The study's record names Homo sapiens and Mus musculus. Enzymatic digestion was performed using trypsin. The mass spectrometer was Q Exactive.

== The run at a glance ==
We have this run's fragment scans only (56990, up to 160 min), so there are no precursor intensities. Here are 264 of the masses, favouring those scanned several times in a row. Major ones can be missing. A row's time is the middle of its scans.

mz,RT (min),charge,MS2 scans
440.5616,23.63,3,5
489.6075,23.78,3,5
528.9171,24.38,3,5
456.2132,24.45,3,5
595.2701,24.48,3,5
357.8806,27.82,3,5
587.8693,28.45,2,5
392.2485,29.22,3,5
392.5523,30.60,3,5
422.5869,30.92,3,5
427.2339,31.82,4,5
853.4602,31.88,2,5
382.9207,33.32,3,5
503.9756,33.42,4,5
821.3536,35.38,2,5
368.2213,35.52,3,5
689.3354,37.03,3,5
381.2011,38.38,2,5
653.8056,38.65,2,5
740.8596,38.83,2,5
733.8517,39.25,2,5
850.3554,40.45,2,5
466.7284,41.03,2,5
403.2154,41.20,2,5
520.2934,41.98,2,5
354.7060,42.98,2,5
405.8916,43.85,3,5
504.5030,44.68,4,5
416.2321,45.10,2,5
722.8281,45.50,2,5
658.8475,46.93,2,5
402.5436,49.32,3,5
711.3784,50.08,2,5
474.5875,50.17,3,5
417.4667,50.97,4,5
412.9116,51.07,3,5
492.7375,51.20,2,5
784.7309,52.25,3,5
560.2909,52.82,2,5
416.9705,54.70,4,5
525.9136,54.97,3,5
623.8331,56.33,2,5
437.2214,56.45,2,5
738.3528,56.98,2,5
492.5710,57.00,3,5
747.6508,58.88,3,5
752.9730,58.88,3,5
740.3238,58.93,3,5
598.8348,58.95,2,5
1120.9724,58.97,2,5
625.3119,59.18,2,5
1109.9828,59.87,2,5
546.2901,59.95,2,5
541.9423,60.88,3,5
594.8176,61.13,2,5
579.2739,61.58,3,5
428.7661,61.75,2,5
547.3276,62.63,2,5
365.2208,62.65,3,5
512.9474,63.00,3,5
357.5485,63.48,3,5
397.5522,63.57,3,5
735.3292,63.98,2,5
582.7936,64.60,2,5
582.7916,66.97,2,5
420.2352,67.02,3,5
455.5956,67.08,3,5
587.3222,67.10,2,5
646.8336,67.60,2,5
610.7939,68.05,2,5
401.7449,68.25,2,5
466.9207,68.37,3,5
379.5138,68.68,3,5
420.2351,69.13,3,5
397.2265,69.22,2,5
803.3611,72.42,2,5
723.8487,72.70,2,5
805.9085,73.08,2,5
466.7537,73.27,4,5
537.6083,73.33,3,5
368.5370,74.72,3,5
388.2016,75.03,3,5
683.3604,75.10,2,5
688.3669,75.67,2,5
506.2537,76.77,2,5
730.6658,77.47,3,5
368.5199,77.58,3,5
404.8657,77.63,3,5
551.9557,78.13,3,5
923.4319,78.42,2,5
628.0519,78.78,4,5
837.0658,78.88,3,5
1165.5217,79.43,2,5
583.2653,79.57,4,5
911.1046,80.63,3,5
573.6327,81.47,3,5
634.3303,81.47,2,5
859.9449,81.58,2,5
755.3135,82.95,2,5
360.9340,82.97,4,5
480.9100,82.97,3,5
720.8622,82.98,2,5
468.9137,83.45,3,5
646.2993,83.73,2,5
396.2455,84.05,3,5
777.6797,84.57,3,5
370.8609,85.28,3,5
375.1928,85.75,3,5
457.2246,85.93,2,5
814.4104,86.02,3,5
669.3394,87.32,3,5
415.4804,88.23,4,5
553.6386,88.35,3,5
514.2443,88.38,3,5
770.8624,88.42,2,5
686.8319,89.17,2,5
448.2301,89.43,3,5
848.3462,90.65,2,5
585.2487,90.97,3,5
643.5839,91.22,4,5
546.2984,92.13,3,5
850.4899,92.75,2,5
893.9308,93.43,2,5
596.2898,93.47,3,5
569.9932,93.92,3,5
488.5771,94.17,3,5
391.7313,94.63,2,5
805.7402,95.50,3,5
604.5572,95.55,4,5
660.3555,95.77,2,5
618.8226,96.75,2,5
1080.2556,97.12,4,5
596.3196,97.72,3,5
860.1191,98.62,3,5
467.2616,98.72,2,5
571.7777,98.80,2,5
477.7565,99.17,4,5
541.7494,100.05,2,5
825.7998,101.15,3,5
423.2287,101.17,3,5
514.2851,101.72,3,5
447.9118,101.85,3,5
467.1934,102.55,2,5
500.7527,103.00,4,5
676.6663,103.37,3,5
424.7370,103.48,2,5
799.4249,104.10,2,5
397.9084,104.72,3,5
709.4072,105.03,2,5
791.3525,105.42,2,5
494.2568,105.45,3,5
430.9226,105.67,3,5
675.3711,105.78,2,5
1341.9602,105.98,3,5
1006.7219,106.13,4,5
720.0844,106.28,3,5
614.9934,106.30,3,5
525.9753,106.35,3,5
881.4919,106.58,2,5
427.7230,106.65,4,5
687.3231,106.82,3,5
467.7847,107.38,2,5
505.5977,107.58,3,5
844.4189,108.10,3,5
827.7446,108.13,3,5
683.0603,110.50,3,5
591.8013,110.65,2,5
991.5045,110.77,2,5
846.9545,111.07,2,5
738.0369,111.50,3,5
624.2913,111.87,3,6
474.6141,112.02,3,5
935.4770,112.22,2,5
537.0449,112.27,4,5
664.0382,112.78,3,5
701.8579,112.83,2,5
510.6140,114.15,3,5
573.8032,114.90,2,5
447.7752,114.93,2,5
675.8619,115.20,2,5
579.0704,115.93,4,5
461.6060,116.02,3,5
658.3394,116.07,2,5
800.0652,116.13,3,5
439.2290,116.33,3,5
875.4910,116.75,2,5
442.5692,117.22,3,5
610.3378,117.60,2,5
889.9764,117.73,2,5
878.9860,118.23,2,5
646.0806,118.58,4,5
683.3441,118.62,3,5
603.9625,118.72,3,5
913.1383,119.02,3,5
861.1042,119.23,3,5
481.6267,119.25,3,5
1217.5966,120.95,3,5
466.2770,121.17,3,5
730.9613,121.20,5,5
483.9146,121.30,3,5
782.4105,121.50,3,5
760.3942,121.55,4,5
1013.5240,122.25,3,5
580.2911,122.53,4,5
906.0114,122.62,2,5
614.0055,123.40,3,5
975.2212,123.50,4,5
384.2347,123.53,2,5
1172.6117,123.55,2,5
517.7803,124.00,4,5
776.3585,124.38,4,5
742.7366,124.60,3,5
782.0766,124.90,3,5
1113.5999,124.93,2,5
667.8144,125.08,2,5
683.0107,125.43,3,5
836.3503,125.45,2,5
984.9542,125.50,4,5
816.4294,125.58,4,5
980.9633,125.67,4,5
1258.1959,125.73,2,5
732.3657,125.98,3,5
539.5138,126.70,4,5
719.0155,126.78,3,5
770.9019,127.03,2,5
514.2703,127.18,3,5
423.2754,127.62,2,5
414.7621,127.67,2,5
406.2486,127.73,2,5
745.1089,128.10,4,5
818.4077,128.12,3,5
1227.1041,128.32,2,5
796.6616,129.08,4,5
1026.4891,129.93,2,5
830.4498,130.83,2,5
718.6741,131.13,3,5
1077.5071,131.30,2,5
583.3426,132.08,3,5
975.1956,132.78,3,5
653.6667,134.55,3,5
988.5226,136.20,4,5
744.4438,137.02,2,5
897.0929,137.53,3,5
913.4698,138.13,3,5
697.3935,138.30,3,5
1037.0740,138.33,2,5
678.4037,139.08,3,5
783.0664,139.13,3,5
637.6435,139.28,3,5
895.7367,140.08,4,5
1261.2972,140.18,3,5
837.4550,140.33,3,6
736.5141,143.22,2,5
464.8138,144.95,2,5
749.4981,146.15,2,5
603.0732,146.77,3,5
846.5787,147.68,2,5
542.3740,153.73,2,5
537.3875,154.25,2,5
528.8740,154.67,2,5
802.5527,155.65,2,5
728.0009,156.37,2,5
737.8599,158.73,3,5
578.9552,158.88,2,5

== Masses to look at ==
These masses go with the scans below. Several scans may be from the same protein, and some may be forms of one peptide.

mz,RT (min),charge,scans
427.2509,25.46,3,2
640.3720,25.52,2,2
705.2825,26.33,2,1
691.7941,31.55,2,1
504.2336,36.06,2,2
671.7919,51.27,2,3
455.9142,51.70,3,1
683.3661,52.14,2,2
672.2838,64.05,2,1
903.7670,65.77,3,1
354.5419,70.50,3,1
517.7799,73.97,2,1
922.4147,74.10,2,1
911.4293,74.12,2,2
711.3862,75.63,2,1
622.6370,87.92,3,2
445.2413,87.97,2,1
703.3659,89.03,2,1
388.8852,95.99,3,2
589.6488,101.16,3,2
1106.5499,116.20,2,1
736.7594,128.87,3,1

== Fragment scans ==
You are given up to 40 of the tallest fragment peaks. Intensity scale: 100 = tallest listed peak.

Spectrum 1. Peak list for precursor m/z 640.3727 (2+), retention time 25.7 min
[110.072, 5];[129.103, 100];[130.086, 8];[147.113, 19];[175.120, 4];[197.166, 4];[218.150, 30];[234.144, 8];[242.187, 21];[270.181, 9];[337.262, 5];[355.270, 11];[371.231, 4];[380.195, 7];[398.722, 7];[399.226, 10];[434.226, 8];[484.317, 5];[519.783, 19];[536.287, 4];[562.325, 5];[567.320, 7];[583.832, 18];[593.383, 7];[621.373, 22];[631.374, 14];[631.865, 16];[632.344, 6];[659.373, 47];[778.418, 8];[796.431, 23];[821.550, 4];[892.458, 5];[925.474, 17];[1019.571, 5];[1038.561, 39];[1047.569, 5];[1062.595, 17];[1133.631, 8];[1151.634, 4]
Top hit: LKLEHPKSEAK, probability 99%
Assignments: immonium H 110.07; y1-H2O 129.10; y1-NH3 130.09; y1 147.11; y2 218.15; b2 242.19; b3-H2O 337.26; b3 355.27; internal KLE 371.23; internal LEH 380.20; y7 2+ 398.72; y4 434.23; b4 484.32; y9 2+ 519.78; y5 562.33; b10 2+ 567.32; y10 2+ 583.83; b5 621.37; p-H2O 2+ 631.37; p-NH3 2+ 631.87; y6 659.37; y7-H2O 778.42; y7 796.43; y8 925.47; y9 1038.56; b9 1062.60; b10 1133.63

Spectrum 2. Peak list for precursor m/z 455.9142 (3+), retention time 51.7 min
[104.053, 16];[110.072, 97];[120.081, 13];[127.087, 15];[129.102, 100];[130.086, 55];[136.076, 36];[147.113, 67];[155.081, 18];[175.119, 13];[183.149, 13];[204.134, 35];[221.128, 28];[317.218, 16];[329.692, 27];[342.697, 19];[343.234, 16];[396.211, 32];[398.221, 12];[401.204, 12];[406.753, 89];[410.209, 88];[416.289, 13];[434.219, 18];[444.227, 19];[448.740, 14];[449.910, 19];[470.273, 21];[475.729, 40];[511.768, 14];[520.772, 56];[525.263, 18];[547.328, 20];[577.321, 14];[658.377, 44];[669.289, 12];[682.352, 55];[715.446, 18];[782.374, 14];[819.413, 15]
Top hit: LRAEPDHMVLGK, probability 99%
Assignments: immonium M 104.05; immonium H 110.07; b2-NH3 2+ 127.09; y1-H2O 129.10; y1-NH3 130.09; y1 147.11; y2 204.13; y3 317.22; y6 2+ 342.70; b7-H2O 2+ 401.20; b7 2+ 410.21; y4 416.29; y8 2+ 448.74; p-H2O 3+ 449.91; b4 470.27; b8 2+ 475.73; b9 2+ 525.26; y5 547.33; b6 682.35; b7 819.41

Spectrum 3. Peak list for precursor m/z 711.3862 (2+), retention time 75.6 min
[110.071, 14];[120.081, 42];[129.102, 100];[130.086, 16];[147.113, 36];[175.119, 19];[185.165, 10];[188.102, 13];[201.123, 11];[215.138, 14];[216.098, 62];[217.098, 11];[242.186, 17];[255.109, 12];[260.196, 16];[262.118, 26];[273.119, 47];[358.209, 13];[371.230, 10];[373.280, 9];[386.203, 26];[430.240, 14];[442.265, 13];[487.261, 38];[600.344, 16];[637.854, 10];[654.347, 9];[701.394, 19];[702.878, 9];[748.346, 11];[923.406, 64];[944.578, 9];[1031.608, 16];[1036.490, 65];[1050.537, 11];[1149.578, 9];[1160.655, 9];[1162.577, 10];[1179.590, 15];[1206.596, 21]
Top hit: FNESSQKLDLLK, probability 99%
Assignments: immonium F 120.08; y1-H2O 129.10; y1-NH3 130.09; y1 147.11; y2-H2O 242.19; y2 260.20; b2 262.12; y3 373.28; y11 2+ 637.85; p-NH3 2+ 702.88; y8 944.58; y9 1031.61; y10 1160.66; b10 1162.58

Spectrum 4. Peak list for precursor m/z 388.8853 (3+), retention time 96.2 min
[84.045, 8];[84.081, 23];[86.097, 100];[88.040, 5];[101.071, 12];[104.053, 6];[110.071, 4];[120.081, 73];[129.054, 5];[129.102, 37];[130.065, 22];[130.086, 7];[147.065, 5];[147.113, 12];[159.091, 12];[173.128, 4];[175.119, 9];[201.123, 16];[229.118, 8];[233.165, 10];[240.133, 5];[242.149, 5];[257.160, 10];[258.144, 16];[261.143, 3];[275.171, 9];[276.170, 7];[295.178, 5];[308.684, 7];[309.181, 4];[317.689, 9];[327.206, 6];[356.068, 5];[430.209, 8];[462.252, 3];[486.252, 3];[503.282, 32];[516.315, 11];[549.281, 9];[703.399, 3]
Top hit: FKWSIDLQK, probability 99%
Assignments: immonium Q-NH3 84.05; immonium K-NH3 84.08; immonium L/I 86.10; immonium D 88.04; immonium Q 101.07; immonium F 120.08; y1-H2O 129.10; y1-NH3 130.09; y1 147.11; immonium W 159.09; internal SI-CO 173.13; internal SI 201.12; internal ID 229.12; internal LQ 242.15; y2-H2O 257.16; y2-NH3 258.14; y2 275.17; b2 276.17; y5 2+ 308.68; b3 462.25; y4-NH3 486.25; y4 503.28; b4 549.28; y6 703.40

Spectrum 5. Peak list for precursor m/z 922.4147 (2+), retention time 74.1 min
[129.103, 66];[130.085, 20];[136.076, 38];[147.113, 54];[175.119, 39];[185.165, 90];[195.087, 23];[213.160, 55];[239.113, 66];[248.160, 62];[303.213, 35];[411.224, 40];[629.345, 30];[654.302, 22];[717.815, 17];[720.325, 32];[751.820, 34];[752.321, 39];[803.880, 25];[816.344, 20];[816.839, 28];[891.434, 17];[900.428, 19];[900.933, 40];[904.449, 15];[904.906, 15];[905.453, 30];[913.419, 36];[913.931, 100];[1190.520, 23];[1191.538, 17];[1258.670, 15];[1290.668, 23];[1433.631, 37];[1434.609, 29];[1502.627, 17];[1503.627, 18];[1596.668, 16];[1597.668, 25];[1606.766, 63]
Top hit: VIESGPDQLNDNEYTK with a sodium ion in place of a proton (+21.982 Da); the site is not settled, probability 40%
Assignments: y1-H2O 129.10; y1-NH3 130.09; immonium Y 136.08; y1 147.11; a2 185.17; b2 213.16; y2 248.16; y3 411.22; y5 654.30; b7 720.33; y13 2+ 751.82; y6-NH3 752.32; y14 2+ 816.34; y14 2+ 13C 816.84; p-H2O 2+ 913.42; b11 1190.52; b13 1433.63; y13 1502.63; y13 13C 1503.63; b14 1596.67; b14 13C 1597.67

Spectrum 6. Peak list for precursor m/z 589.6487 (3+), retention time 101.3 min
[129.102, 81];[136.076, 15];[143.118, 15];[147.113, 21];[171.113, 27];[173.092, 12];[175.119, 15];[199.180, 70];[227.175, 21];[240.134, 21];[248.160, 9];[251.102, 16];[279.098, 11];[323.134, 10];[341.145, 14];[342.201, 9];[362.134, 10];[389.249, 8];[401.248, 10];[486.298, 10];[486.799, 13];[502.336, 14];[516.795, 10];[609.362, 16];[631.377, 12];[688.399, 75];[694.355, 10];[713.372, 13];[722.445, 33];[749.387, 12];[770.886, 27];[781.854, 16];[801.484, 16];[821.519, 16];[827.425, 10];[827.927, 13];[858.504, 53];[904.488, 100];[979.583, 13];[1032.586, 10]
Top hit: LLDYTEKPLYENLR, probability 99%
Assignments: immonium Y 136.08; y1 175.12; a2 199.18; b2 227.18; b3 342.20; y8 2+ 516.80; y5 694.36; y11 2+ 713.37; y12 2+ 770.89; y13 2+ 827.43; y13 2+ 13C 827.93; y7 904.49; y8 1032.59

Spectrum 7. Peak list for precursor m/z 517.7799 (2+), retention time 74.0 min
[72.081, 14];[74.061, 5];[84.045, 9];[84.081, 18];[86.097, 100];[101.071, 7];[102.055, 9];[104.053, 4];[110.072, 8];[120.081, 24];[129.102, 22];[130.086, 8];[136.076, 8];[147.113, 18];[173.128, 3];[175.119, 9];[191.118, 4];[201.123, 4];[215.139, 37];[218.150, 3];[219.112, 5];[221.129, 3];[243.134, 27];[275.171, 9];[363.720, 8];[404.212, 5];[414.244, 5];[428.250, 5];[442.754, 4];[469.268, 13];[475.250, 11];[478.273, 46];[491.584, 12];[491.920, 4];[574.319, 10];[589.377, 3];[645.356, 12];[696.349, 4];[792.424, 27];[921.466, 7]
Top hit: IEFAVAEGAK, probability 99%
Assignments: immonium V 72.08; immonium E-H2O 84.05; immonium K-NH3 84.08; immonium L/I 86.10; immonium E 102.06; immonium F 120.08; y1-H2O 129.10; y1-NH3 130.09; y1 147.11; internal FA-CO 191.12; y2-NH3 201.12; a2 215.14; y2 218.15; internal FA 219.11; b2 243.13; y3 275.17; y4 404.21; y5 475.25; y6 574.32; y7 645.36; y8 792.42; y9 921.47

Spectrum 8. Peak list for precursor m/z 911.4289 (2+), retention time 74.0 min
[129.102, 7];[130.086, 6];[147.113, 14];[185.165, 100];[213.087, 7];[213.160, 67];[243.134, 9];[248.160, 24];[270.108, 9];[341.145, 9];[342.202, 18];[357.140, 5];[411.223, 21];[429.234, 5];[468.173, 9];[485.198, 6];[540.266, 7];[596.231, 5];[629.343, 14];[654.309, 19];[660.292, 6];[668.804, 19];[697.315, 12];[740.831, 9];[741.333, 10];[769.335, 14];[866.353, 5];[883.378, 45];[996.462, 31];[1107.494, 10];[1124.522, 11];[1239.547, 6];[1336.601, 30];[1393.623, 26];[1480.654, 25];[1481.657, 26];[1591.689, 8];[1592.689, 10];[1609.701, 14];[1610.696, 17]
Top hit: VIESGPDQLNDNEYTK, probability 99%
Assignments: y1-H2O 129.10; y1-NH3 130.09; y1 147.11; a2 185.17; internal PD 213.09; b2 213.16; internal IE 243.13; y2 248.16; internal GPD 270.11; internal PDQ 341.15; b3 342.20; internal SGPD 357.14; y3 411.22; b4 429.23; y4 540.27; y5 654.31; y11-NH3 2+ 660.29; y11 2+ 668.80; y12 2+ 697.32; y13 2+ 740.83; y13 2+ 13C 741.33; y6 769.34; y7-NH3 866.35; y7 883.38; y8 996.46; y9-NH3 1107.49; y9 1124.52; y10 1239.55; y11 1336.60; y12 1393.62; y13 1480.65; y13 13C 1481.66; y14-H2O 1591.69; y14-H2O 13C 1592.69; y14 1609.70; y14 13C 1610.70

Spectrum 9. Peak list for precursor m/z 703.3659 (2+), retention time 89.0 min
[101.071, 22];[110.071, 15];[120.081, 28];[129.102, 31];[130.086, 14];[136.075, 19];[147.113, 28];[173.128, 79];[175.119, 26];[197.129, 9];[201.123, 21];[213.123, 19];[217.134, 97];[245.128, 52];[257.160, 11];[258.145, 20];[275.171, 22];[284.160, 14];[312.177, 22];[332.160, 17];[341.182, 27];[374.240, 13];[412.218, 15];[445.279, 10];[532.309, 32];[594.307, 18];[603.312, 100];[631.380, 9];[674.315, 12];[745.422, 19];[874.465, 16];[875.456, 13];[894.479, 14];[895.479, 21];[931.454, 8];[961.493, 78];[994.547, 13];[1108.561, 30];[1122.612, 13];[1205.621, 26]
Top hit: SLPFSENVSAVQK, probability 90%
Assignments: immonium Q 101.07; immonium F 120.08; y1-H2O 129.10; y1-NH3 130.09; y1 147.11; a2 173.13; b2 201.12; internal PF-CO 217.13; internal PF 245.13; y2-H2O 257.16; y2-NH3 258.15; y2 275.17; internal PFS 332.16; y3 374.24; y4 445.28; y5 532.31; y11-H2O 2+ 594.31; y11 2+ 603.31; y6 631.38; internal PFSENV 674.32; y7 745.42; y8 874.47; y9 961.49; y10 1108.56; y11 1205.62

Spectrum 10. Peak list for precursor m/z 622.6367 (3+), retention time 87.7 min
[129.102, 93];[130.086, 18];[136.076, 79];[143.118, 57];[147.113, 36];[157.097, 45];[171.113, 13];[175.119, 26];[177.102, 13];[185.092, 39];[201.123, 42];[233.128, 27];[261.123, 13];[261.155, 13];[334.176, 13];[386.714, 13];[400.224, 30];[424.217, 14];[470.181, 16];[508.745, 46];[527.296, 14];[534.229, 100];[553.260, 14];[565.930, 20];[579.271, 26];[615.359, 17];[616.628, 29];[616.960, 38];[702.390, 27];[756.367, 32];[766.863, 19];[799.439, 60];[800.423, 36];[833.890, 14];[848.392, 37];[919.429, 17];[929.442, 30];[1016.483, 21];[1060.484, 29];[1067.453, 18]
Top hit: GIYAYGFEKPSAIQQR with a potassium ion in place of a proton (+37.956 Da); the site is not settled, probability 40%
Assignments: immonium Y 136.08; a2 143.12; internal PS-CO 157.10; b2 171.11; y1 175.12; internal PS 185.09; b3 334.18; y7 2+ 400.22; y4-NH3 527.30; b9 2+ 534.23; y14 3+ 565.93; y5 615.36; p-H2O 3+ 616.63; p-NH3 3+ 616.96; y6 702.39; y13 2+ 766.86; y7 799.44; y14 2+ 848.39; b9 1067.45

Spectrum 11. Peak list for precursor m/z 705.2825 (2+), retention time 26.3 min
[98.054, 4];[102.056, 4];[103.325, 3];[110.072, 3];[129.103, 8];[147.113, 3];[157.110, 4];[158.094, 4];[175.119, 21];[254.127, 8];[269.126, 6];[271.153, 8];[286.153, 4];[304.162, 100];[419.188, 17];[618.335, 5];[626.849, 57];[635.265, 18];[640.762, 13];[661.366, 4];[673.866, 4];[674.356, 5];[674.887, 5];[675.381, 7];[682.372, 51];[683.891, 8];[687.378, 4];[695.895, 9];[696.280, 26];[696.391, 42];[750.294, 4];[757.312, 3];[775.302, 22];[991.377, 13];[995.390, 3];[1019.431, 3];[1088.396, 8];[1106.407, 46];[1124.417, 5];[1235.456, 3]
Top hit: ERENMDTDDER, probability 99%
Assignments: a1 102.06; y1-H2O 157.11; y1-NH3 158.09; y1 175.12; b2-NH3 269.13; b2 286.15; y2 304.16; y3 419.19; y5 635.27; y10 2+ 640.76; p-H2O 2+ 696.28; y6 750.29; b6 775.30; b8 991.38; b9-H2O 1088.40; b9 1106.41; y9 1124.42; b10 1235.46

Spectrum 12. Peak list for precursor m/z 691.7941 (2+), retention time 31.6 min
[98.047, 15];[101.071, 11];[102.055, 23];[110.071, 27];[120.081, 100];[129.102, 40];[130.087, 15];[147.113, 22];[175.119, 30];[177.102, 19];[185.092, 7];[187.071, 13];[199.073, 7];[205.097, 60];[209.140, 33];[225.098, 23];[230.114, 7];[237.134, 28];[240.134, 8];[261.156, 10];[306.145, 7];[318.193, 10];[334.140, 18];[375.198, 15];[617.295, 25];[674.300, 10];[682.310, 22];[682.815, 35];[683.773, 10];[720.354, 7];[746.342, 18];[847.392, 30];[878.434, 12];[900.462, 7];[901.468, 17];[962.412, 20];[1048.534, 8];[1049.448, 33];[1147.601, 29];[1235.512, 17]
Top hit: FGESDTENQNNK, probability 99%
Assignments: immonium Q 101.07; immonium E 102.06; immonium F 120.08; y1-H2O 129.10; y1-NH3 130.09; y1 147.11; a2 177.10; internal GE 187.07; b2 205.10; y2 261.16; a3 306.15; b3 334.14; y3 375.20; y5 617.30; y6 746.34; y7 847.39; y8 962.41; y9 1049.45; y11 1235.51

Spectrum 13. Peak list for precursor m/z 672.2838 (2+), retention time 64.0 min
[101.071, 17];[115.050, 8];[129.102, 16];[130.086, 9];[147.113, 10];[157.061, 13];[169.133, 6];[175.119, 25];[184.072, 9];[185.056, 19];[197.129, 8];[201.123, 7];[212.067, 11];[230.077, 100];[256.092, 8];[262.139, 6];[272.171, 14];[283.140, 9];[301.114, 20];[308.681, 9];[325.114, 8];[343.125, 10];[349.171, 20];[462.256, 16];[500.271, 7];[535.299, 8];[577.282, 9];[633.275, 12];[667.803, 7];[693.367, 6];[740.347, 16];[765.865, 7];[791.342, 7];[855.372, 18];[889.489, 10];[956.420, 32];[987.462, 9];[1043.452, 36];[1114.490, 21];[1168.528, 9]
Top hit: NN[Deamidated]ASTDYDLSDK, probability 50%; else N[Deamidated]NASTDYDLSDK, probability 50%
Localization is not certain.
Assignments for the leading candidate: y1-H2O 129.10; y1-NH3 130.09; y1 147.11; internal LS 201.12; b2-H2O 212.07; b2 230.08; y2 262.14; b3 301.11; y3 349.17; y4 462.26; y5 577.28; y6 740.35; y7 855.37; y8 956.42; y9 1043.45; y10 1114.49

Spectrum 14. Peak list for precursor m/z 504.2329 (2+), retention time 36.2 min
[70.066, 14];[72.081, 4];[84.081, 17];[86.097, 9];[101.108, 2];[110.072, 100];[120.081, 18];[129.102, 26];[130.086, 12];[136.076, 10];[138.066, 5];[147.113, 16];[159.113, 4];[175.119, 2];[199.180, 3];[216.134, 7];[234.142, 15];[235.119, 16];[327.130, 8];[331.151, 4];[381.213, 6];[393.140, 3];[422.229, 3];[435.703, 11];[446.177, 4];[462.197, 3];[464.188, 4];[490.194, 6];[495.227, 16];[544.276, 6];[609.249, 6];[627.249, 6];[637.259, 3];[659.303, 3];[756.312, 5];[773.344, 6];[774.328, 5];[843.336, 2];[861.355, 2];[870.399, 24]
Top hit: HPNDYFSK, probability 99%
Assignments: immonium P 70.07; immonium K-NH3 84.08; immonium K 101.11; immonium H 110.07; immonium F 120.08; y1-H2O 129.10; y1-NH3 130.09; immonium Y 136.08; y1 147.11; y2-H2O 216.13; y2 234.14; b2 235.12; internal PND 327.13; b3-H2O 331.15; y3 381.21; internal NDY 393.14; y7 2+ 435.70; b4-H2O 446.18; b4 464.19; internal PNDY 490.19; p-H2O 2+ 495.23; y4 544.28; b5 627.25; internal PNDYF 637.26; y5 659.30; b6-H2O 756.31; y6 773.34; b6 774.33; b7-H2O 843.34; b7 861.36; y7 870.40

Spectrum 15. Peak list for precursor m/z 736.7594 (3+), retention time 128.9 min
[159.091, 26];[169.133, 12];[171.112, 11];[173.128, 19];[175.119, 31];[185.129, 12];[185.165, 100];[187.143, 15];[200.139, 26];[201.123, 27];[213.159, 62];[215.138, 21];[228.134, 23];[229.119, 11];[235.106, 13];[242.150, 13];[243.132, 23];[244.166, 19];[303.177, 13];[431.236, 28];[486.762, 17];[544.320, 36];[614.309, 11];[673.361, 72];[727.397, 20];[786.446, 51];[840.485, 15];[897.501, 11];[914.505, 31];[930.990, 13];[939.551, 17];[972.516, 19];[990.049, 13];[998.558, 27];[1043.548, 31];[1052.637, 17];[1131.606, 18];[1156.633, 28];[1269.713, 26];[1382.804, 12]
Top hit: LVLEENKLLLEQLEIQQR, probability 99%
Assignments: y1 175.12; a2 185.17; b2 213.16; internal LE-CO 215.14; internal QL 242.15; internal LE 243.13; y2 303.18; y3 431.24; y4 544.32; y5 673.36; y6 786.45; y7 914.51; b8 939.55; y16-NH3 2+ 990.05; y16 2+ 998.56; y8 1043.55; b9 1052.64; y9 1156.63; y10 1269.71; y11 1382.80

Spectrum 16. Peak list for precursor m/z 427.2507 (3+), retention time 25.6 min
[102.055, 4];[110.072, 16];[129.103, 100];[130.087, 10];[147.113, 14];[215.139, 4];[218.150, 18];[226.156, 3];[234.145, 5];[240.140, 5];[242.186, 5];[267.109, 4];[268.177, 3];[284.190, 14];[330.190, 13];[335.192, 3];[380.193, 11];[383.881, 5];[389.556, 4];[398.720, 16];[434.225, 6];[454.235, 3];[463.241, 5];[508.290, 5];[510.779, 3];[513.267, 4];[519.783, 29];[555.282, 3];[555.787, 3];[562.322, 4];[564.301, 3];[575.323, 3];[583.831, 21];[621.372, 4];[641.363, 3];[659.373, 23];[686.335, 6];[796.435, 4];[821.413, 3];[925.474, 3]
The same neutral mass as scan 1, at another charge and at about the same time. Recurring here: that scan's y4, y5, y6, y7, y7 2+, y8, y9 2+ and y10 2+.
Top hit: LKLEHPKSEAK, probability 99%
Assignments: immonium E 102.06; immonium H 110.07; y1-H2O 129.10; y1-NH3 130.09; y1 147.11; y2 218.15; internal PK 226.16; b4-NH3 2+ 234.15; b2 242.19; internal EH 267.11; y6 2+ 330.19; internal LEH 380.19; y10 3+ 389.56; y7 2+ 398.72; y4 434.23; y8-H2O 2+ 454.24; y8 2+ 463.24; internal KLEH 508.29; y9-H2O 2+ 510.78; internal PKSEA 513.27; y9 2+ 519.78; y5 562.32; y10-NH3 2+ 575.32; y10 2+ 583.83; b5 621.37; y6-H2O 641.36; y6 659.37; y7 796.44; y8 925.47

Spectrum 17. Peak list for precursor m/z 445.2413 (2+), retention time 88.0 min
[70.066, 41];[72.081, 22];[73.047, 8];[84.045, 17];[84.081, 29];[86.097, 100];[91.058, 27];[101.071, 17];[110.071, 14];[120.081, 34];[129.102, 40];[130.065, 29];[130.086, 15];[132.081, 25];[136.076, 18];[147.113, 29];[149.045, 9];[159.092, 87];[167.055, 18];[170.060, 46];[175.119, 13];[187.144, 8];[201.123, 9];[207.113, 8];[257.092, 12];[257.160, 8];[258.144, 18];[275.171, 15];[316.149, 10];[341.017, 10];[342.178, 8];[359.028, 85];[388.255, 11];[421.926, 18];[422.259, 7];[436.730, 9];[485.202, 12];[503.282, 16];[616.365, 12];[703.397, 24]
Against scan 4, this peptide measures about 275.17 Da lighter. Shared peaks include scan 4's y1, y2, y4 and y6.
Top hit: WSIDLQK, probability 99%
Assignments: immonium Q-NH3 84.05; immonium K-NH3 84.08; immonium L/I 86.10; immonium Q 101.07; y1-H2O 129.10; y1-NH3 130.09; y1 147.11; immonium W 159.09; y2-H2O 257.16; y2-NH3 258.14; y2 275.17; internal SID 316.15; y3 388.26; p-NH3 2+ 436.73; y4 503.28; y5 616.37; y6 703.40

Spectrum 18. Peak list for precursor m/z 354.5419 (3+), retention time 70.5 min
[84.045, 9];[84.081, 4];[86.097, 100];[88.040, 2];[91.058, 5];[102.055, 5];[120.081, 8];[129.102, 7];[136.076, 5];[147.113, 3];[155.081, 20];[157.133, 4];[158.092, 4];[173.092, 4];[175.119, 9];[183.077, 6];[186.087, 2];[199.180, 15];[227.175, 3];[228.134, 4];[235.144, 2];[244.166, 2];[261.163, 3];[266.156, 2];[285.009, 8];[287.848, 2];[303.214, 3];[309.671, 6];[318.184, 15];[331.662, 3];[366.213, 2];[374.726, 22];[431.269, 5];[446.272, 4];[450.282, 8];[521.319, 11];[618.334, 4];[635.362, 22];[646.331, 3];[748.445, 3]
Top hit: EALINAFKR, probability 99%
Assignments: immonium E-H2O 84.05; immonium K-NH3 84.08; immonium L/I 86.10; a1 102.06; immonium F 120.08; y1-NH3 158.09; a2 173.09; y1 175.12; b2-H2O 183.08; internal NA 186.09; internal LI-CO 199.18; internal LI 227.18; internal IN 228.13; y4 2+ 261.16; y7 3+ 287.85; y2 303.21; y5-NH3 2+ 309.67; y5 2+ 318.18; y6-NH3 2+ 366.21; y6 2+ 374.73; y7 2+ 431.27; y3 450.28; y4 521.32; y5-NH3 618.33; y5 635.36; y6 748.45

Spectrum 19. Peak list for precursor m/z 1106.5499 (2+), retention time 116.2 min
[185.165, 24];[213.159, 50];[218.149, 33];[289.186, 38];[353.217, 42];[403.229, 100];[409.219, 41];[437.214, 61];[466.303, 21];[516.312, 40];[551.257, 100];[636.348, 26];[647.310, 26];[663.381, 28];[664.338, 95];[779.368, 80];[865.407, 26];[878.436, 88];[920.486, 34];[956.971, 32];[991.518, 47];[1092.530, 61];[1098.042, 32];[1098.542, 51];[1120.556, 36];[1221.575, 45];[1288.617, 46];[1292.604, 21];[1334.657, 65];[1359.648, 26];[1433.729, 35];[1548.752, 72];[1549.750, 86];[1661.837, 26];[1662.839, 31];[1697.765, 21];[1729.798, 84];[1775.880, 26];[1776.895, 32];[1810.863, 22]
Top hit: unidentified

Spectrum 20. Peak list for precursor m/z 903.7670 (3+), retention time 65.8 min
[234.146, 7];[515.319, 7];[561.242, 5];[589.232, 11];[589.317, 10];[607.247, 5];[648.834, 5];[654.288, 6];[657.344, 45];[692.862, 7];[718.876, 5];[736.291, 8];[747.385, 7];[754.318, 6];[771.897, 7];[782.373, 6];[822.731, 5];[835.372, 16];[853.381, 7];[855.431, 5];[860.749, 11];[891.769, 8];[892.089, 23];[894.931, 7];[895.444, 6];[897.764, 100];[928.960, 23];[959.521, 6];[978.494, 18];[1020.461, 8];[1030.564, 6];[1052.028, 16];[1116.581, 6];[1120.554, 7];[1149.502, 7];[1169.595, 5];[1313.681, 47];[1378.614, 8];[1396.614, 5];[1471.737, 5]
Top hit: EPENHFVGGAEASAPGEAGRPLNSTSK, probability 90%
Assignments: y2 234.15; b5-H2O 589.23; b5 607.25; y13-NH3 2+ 648.83; b13-H2O 2+ 654.29; y13 2+ 657.34; y14 2+ 692.86; b6 754.32; y16 2+ 771.90; b7-H2O 835.37; b7 853.38; y26 3+ 860.75; p-H2O 3+ 897.76; y20 2+ 928.96; y9 959.52; y21 2+ 978.49; b10-H2O 1020.46; y10 1030.56; y22 2+ 1052.03; y23 2+ 1120.55; b11-H2O 1149.50; y13 1313.68; b14-H2O 1378.61; b14 1396.61

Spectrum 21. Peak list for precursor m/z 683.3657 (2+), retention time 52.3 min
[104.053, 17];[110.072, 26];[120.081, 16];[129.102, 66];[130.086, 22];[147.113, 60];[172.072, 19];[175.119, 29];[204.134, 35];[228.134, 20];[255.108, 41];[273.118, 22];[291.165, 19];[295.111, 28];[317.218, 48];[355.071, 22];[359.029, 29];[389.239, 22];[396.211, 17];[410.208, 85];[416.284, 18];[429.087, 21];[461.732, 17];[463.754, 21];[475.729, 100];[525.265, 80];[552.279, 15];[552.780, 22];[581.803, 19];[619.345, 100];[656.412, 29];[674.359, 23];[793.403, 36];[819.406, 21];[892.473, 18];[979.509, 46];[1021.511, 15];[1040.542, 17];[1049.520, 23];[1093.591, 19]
Same neutral mass as scan 2, at another charge. The peaks in common include scan 2's b7, b7 2+, b8 2+, b9 2+, y1, y2, y3 and y4.
Top hit: LRAEPDHMVLGK, probability 85%
Assignments: immonium M 104.05; immonium H 110.07; y1-H2O 129.10; y1-NH3 130.09; y1 147.11; y2 204.13; y3 317.22; b7 2+ 410.21; y4 416.28; b8 2+ 475.73; b9 2+ 525.27; b10 2+ 581.80; p-H2O 2+ 674.36; b7 819.41; b9 1049.52

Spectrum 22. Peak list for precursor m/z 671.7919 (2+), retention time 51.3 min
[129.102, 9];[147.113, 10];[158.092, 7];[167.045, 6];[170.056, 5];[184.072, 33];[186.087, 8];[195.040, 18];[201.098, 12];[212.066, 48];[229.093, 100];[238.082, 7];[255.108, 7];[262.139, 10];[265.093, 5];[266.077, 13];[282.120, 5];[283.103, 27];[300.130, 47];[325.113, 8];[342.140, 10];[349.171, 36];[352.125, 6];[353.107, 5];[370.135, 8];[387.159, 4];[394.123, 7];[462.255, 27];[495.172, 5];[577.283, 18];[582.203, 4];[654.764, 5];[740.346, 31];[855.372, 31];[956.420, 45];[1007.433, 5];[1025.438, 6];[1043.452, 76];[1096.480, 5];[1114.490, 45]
Top hit: NNASTDYDLSDK, probability 99%
Assignments: y1-H2O 129.10; y1 147.11; internal NA-CO 158.09; internal NA 186.09; a2 201.10; b2-NH3 212.07; b2 229.09; y2 262.14; b3-H2O 282.12; b3-NH3 283.10; b3 300.13; y3 349.17; b4-NH3 370.14; b4 387.16; internal DYD 394.12; y4 462.26; internal TDYD 495.17; y5 577.28; y6 740.35; y7 855.37; y8 956.42; y9-H2O 1025.44; y9 1043.45; y10-H2O 1096.48; y10 1114.49

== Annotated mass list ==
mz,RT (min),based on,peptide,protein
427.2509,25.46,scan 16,LKLEHPKSEAK,PDP1
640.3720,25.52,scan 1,LKLEHPKSEAK,PDP1
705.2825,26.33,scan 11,ERENMDTDDER,NMD3
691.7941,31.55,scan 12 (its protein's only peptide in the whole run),FGESDTENQNNK,EIF2AK1 (rests on one peptide)
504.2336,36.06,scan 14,HPNDYFSK,PDP1
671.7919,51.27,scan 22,NNASTDYDLSDK,RPL3
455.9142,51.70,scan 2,LRAEPDHMVLGK,IARS1
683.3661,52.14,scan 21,LRAEPDHMVLGK,IARS1
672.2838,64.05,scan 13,NN[Deamidated]ASTDYDLSDK (site uncertain),RPL3
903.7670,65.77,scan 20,EPENHFVGGAEASAPGEAGRPLNSTSK,SHANK2
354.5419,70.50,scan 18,EALINAFKR,PDP1
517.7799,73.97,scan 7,IEFAVAEGAK,PKN2
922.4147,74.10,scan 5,VIESGPDQLNDNEYTK with a sodium ion in place of a proton (+21.982 Da) (unlocalised) (only a guess),"PDP1, if the peptide is right"
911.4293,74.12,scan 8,VIESGPDQLNDNEYTK,PDP1
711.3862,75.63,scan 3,FNESSQKLDLLK,PKN2
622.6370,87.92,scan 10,GIYAYGFEKPSAIQQR with a potassium ion in place of a proton (+37.956 Da); the site is not settled (only a guess),"EIF4A1 (or a close relative), if the peptide is right"
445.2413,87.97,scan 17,WSIDLQK,PDP1
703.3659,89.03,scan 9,SLPFSENVSAVQK,PKN2
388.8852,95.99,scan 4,FKWSIDLQK,PDP1
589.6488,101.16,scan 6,LLDYTEKPLYENLR,VRK1
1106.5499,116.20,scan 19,no label,-
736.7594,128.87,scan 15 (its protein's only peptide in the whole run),LVLEENKLLLEQLEIQQR,CEP89 (rests on one peptide)

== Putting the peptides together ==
- Scans 1, 4, 8, 14, 16, 17 and 18: 6 peptides of [Pyruvate dehydrogenase [acetyl-transferring]]-phosphatase 1, mitochondrial (PDP1, Q9P0J1). These scans cover residues 195-202, 234-242, 325-335, 358-366 and 368-383 of its 537 residues. Scan 5 may belong here too.
- Scans 3, 7 and 9: 3 peptides of Serine/threonine-protein kinase N2 (PKN2, Q16513). These scans cover residues 21-33, 228-237 and 261-272 of its 984 residues.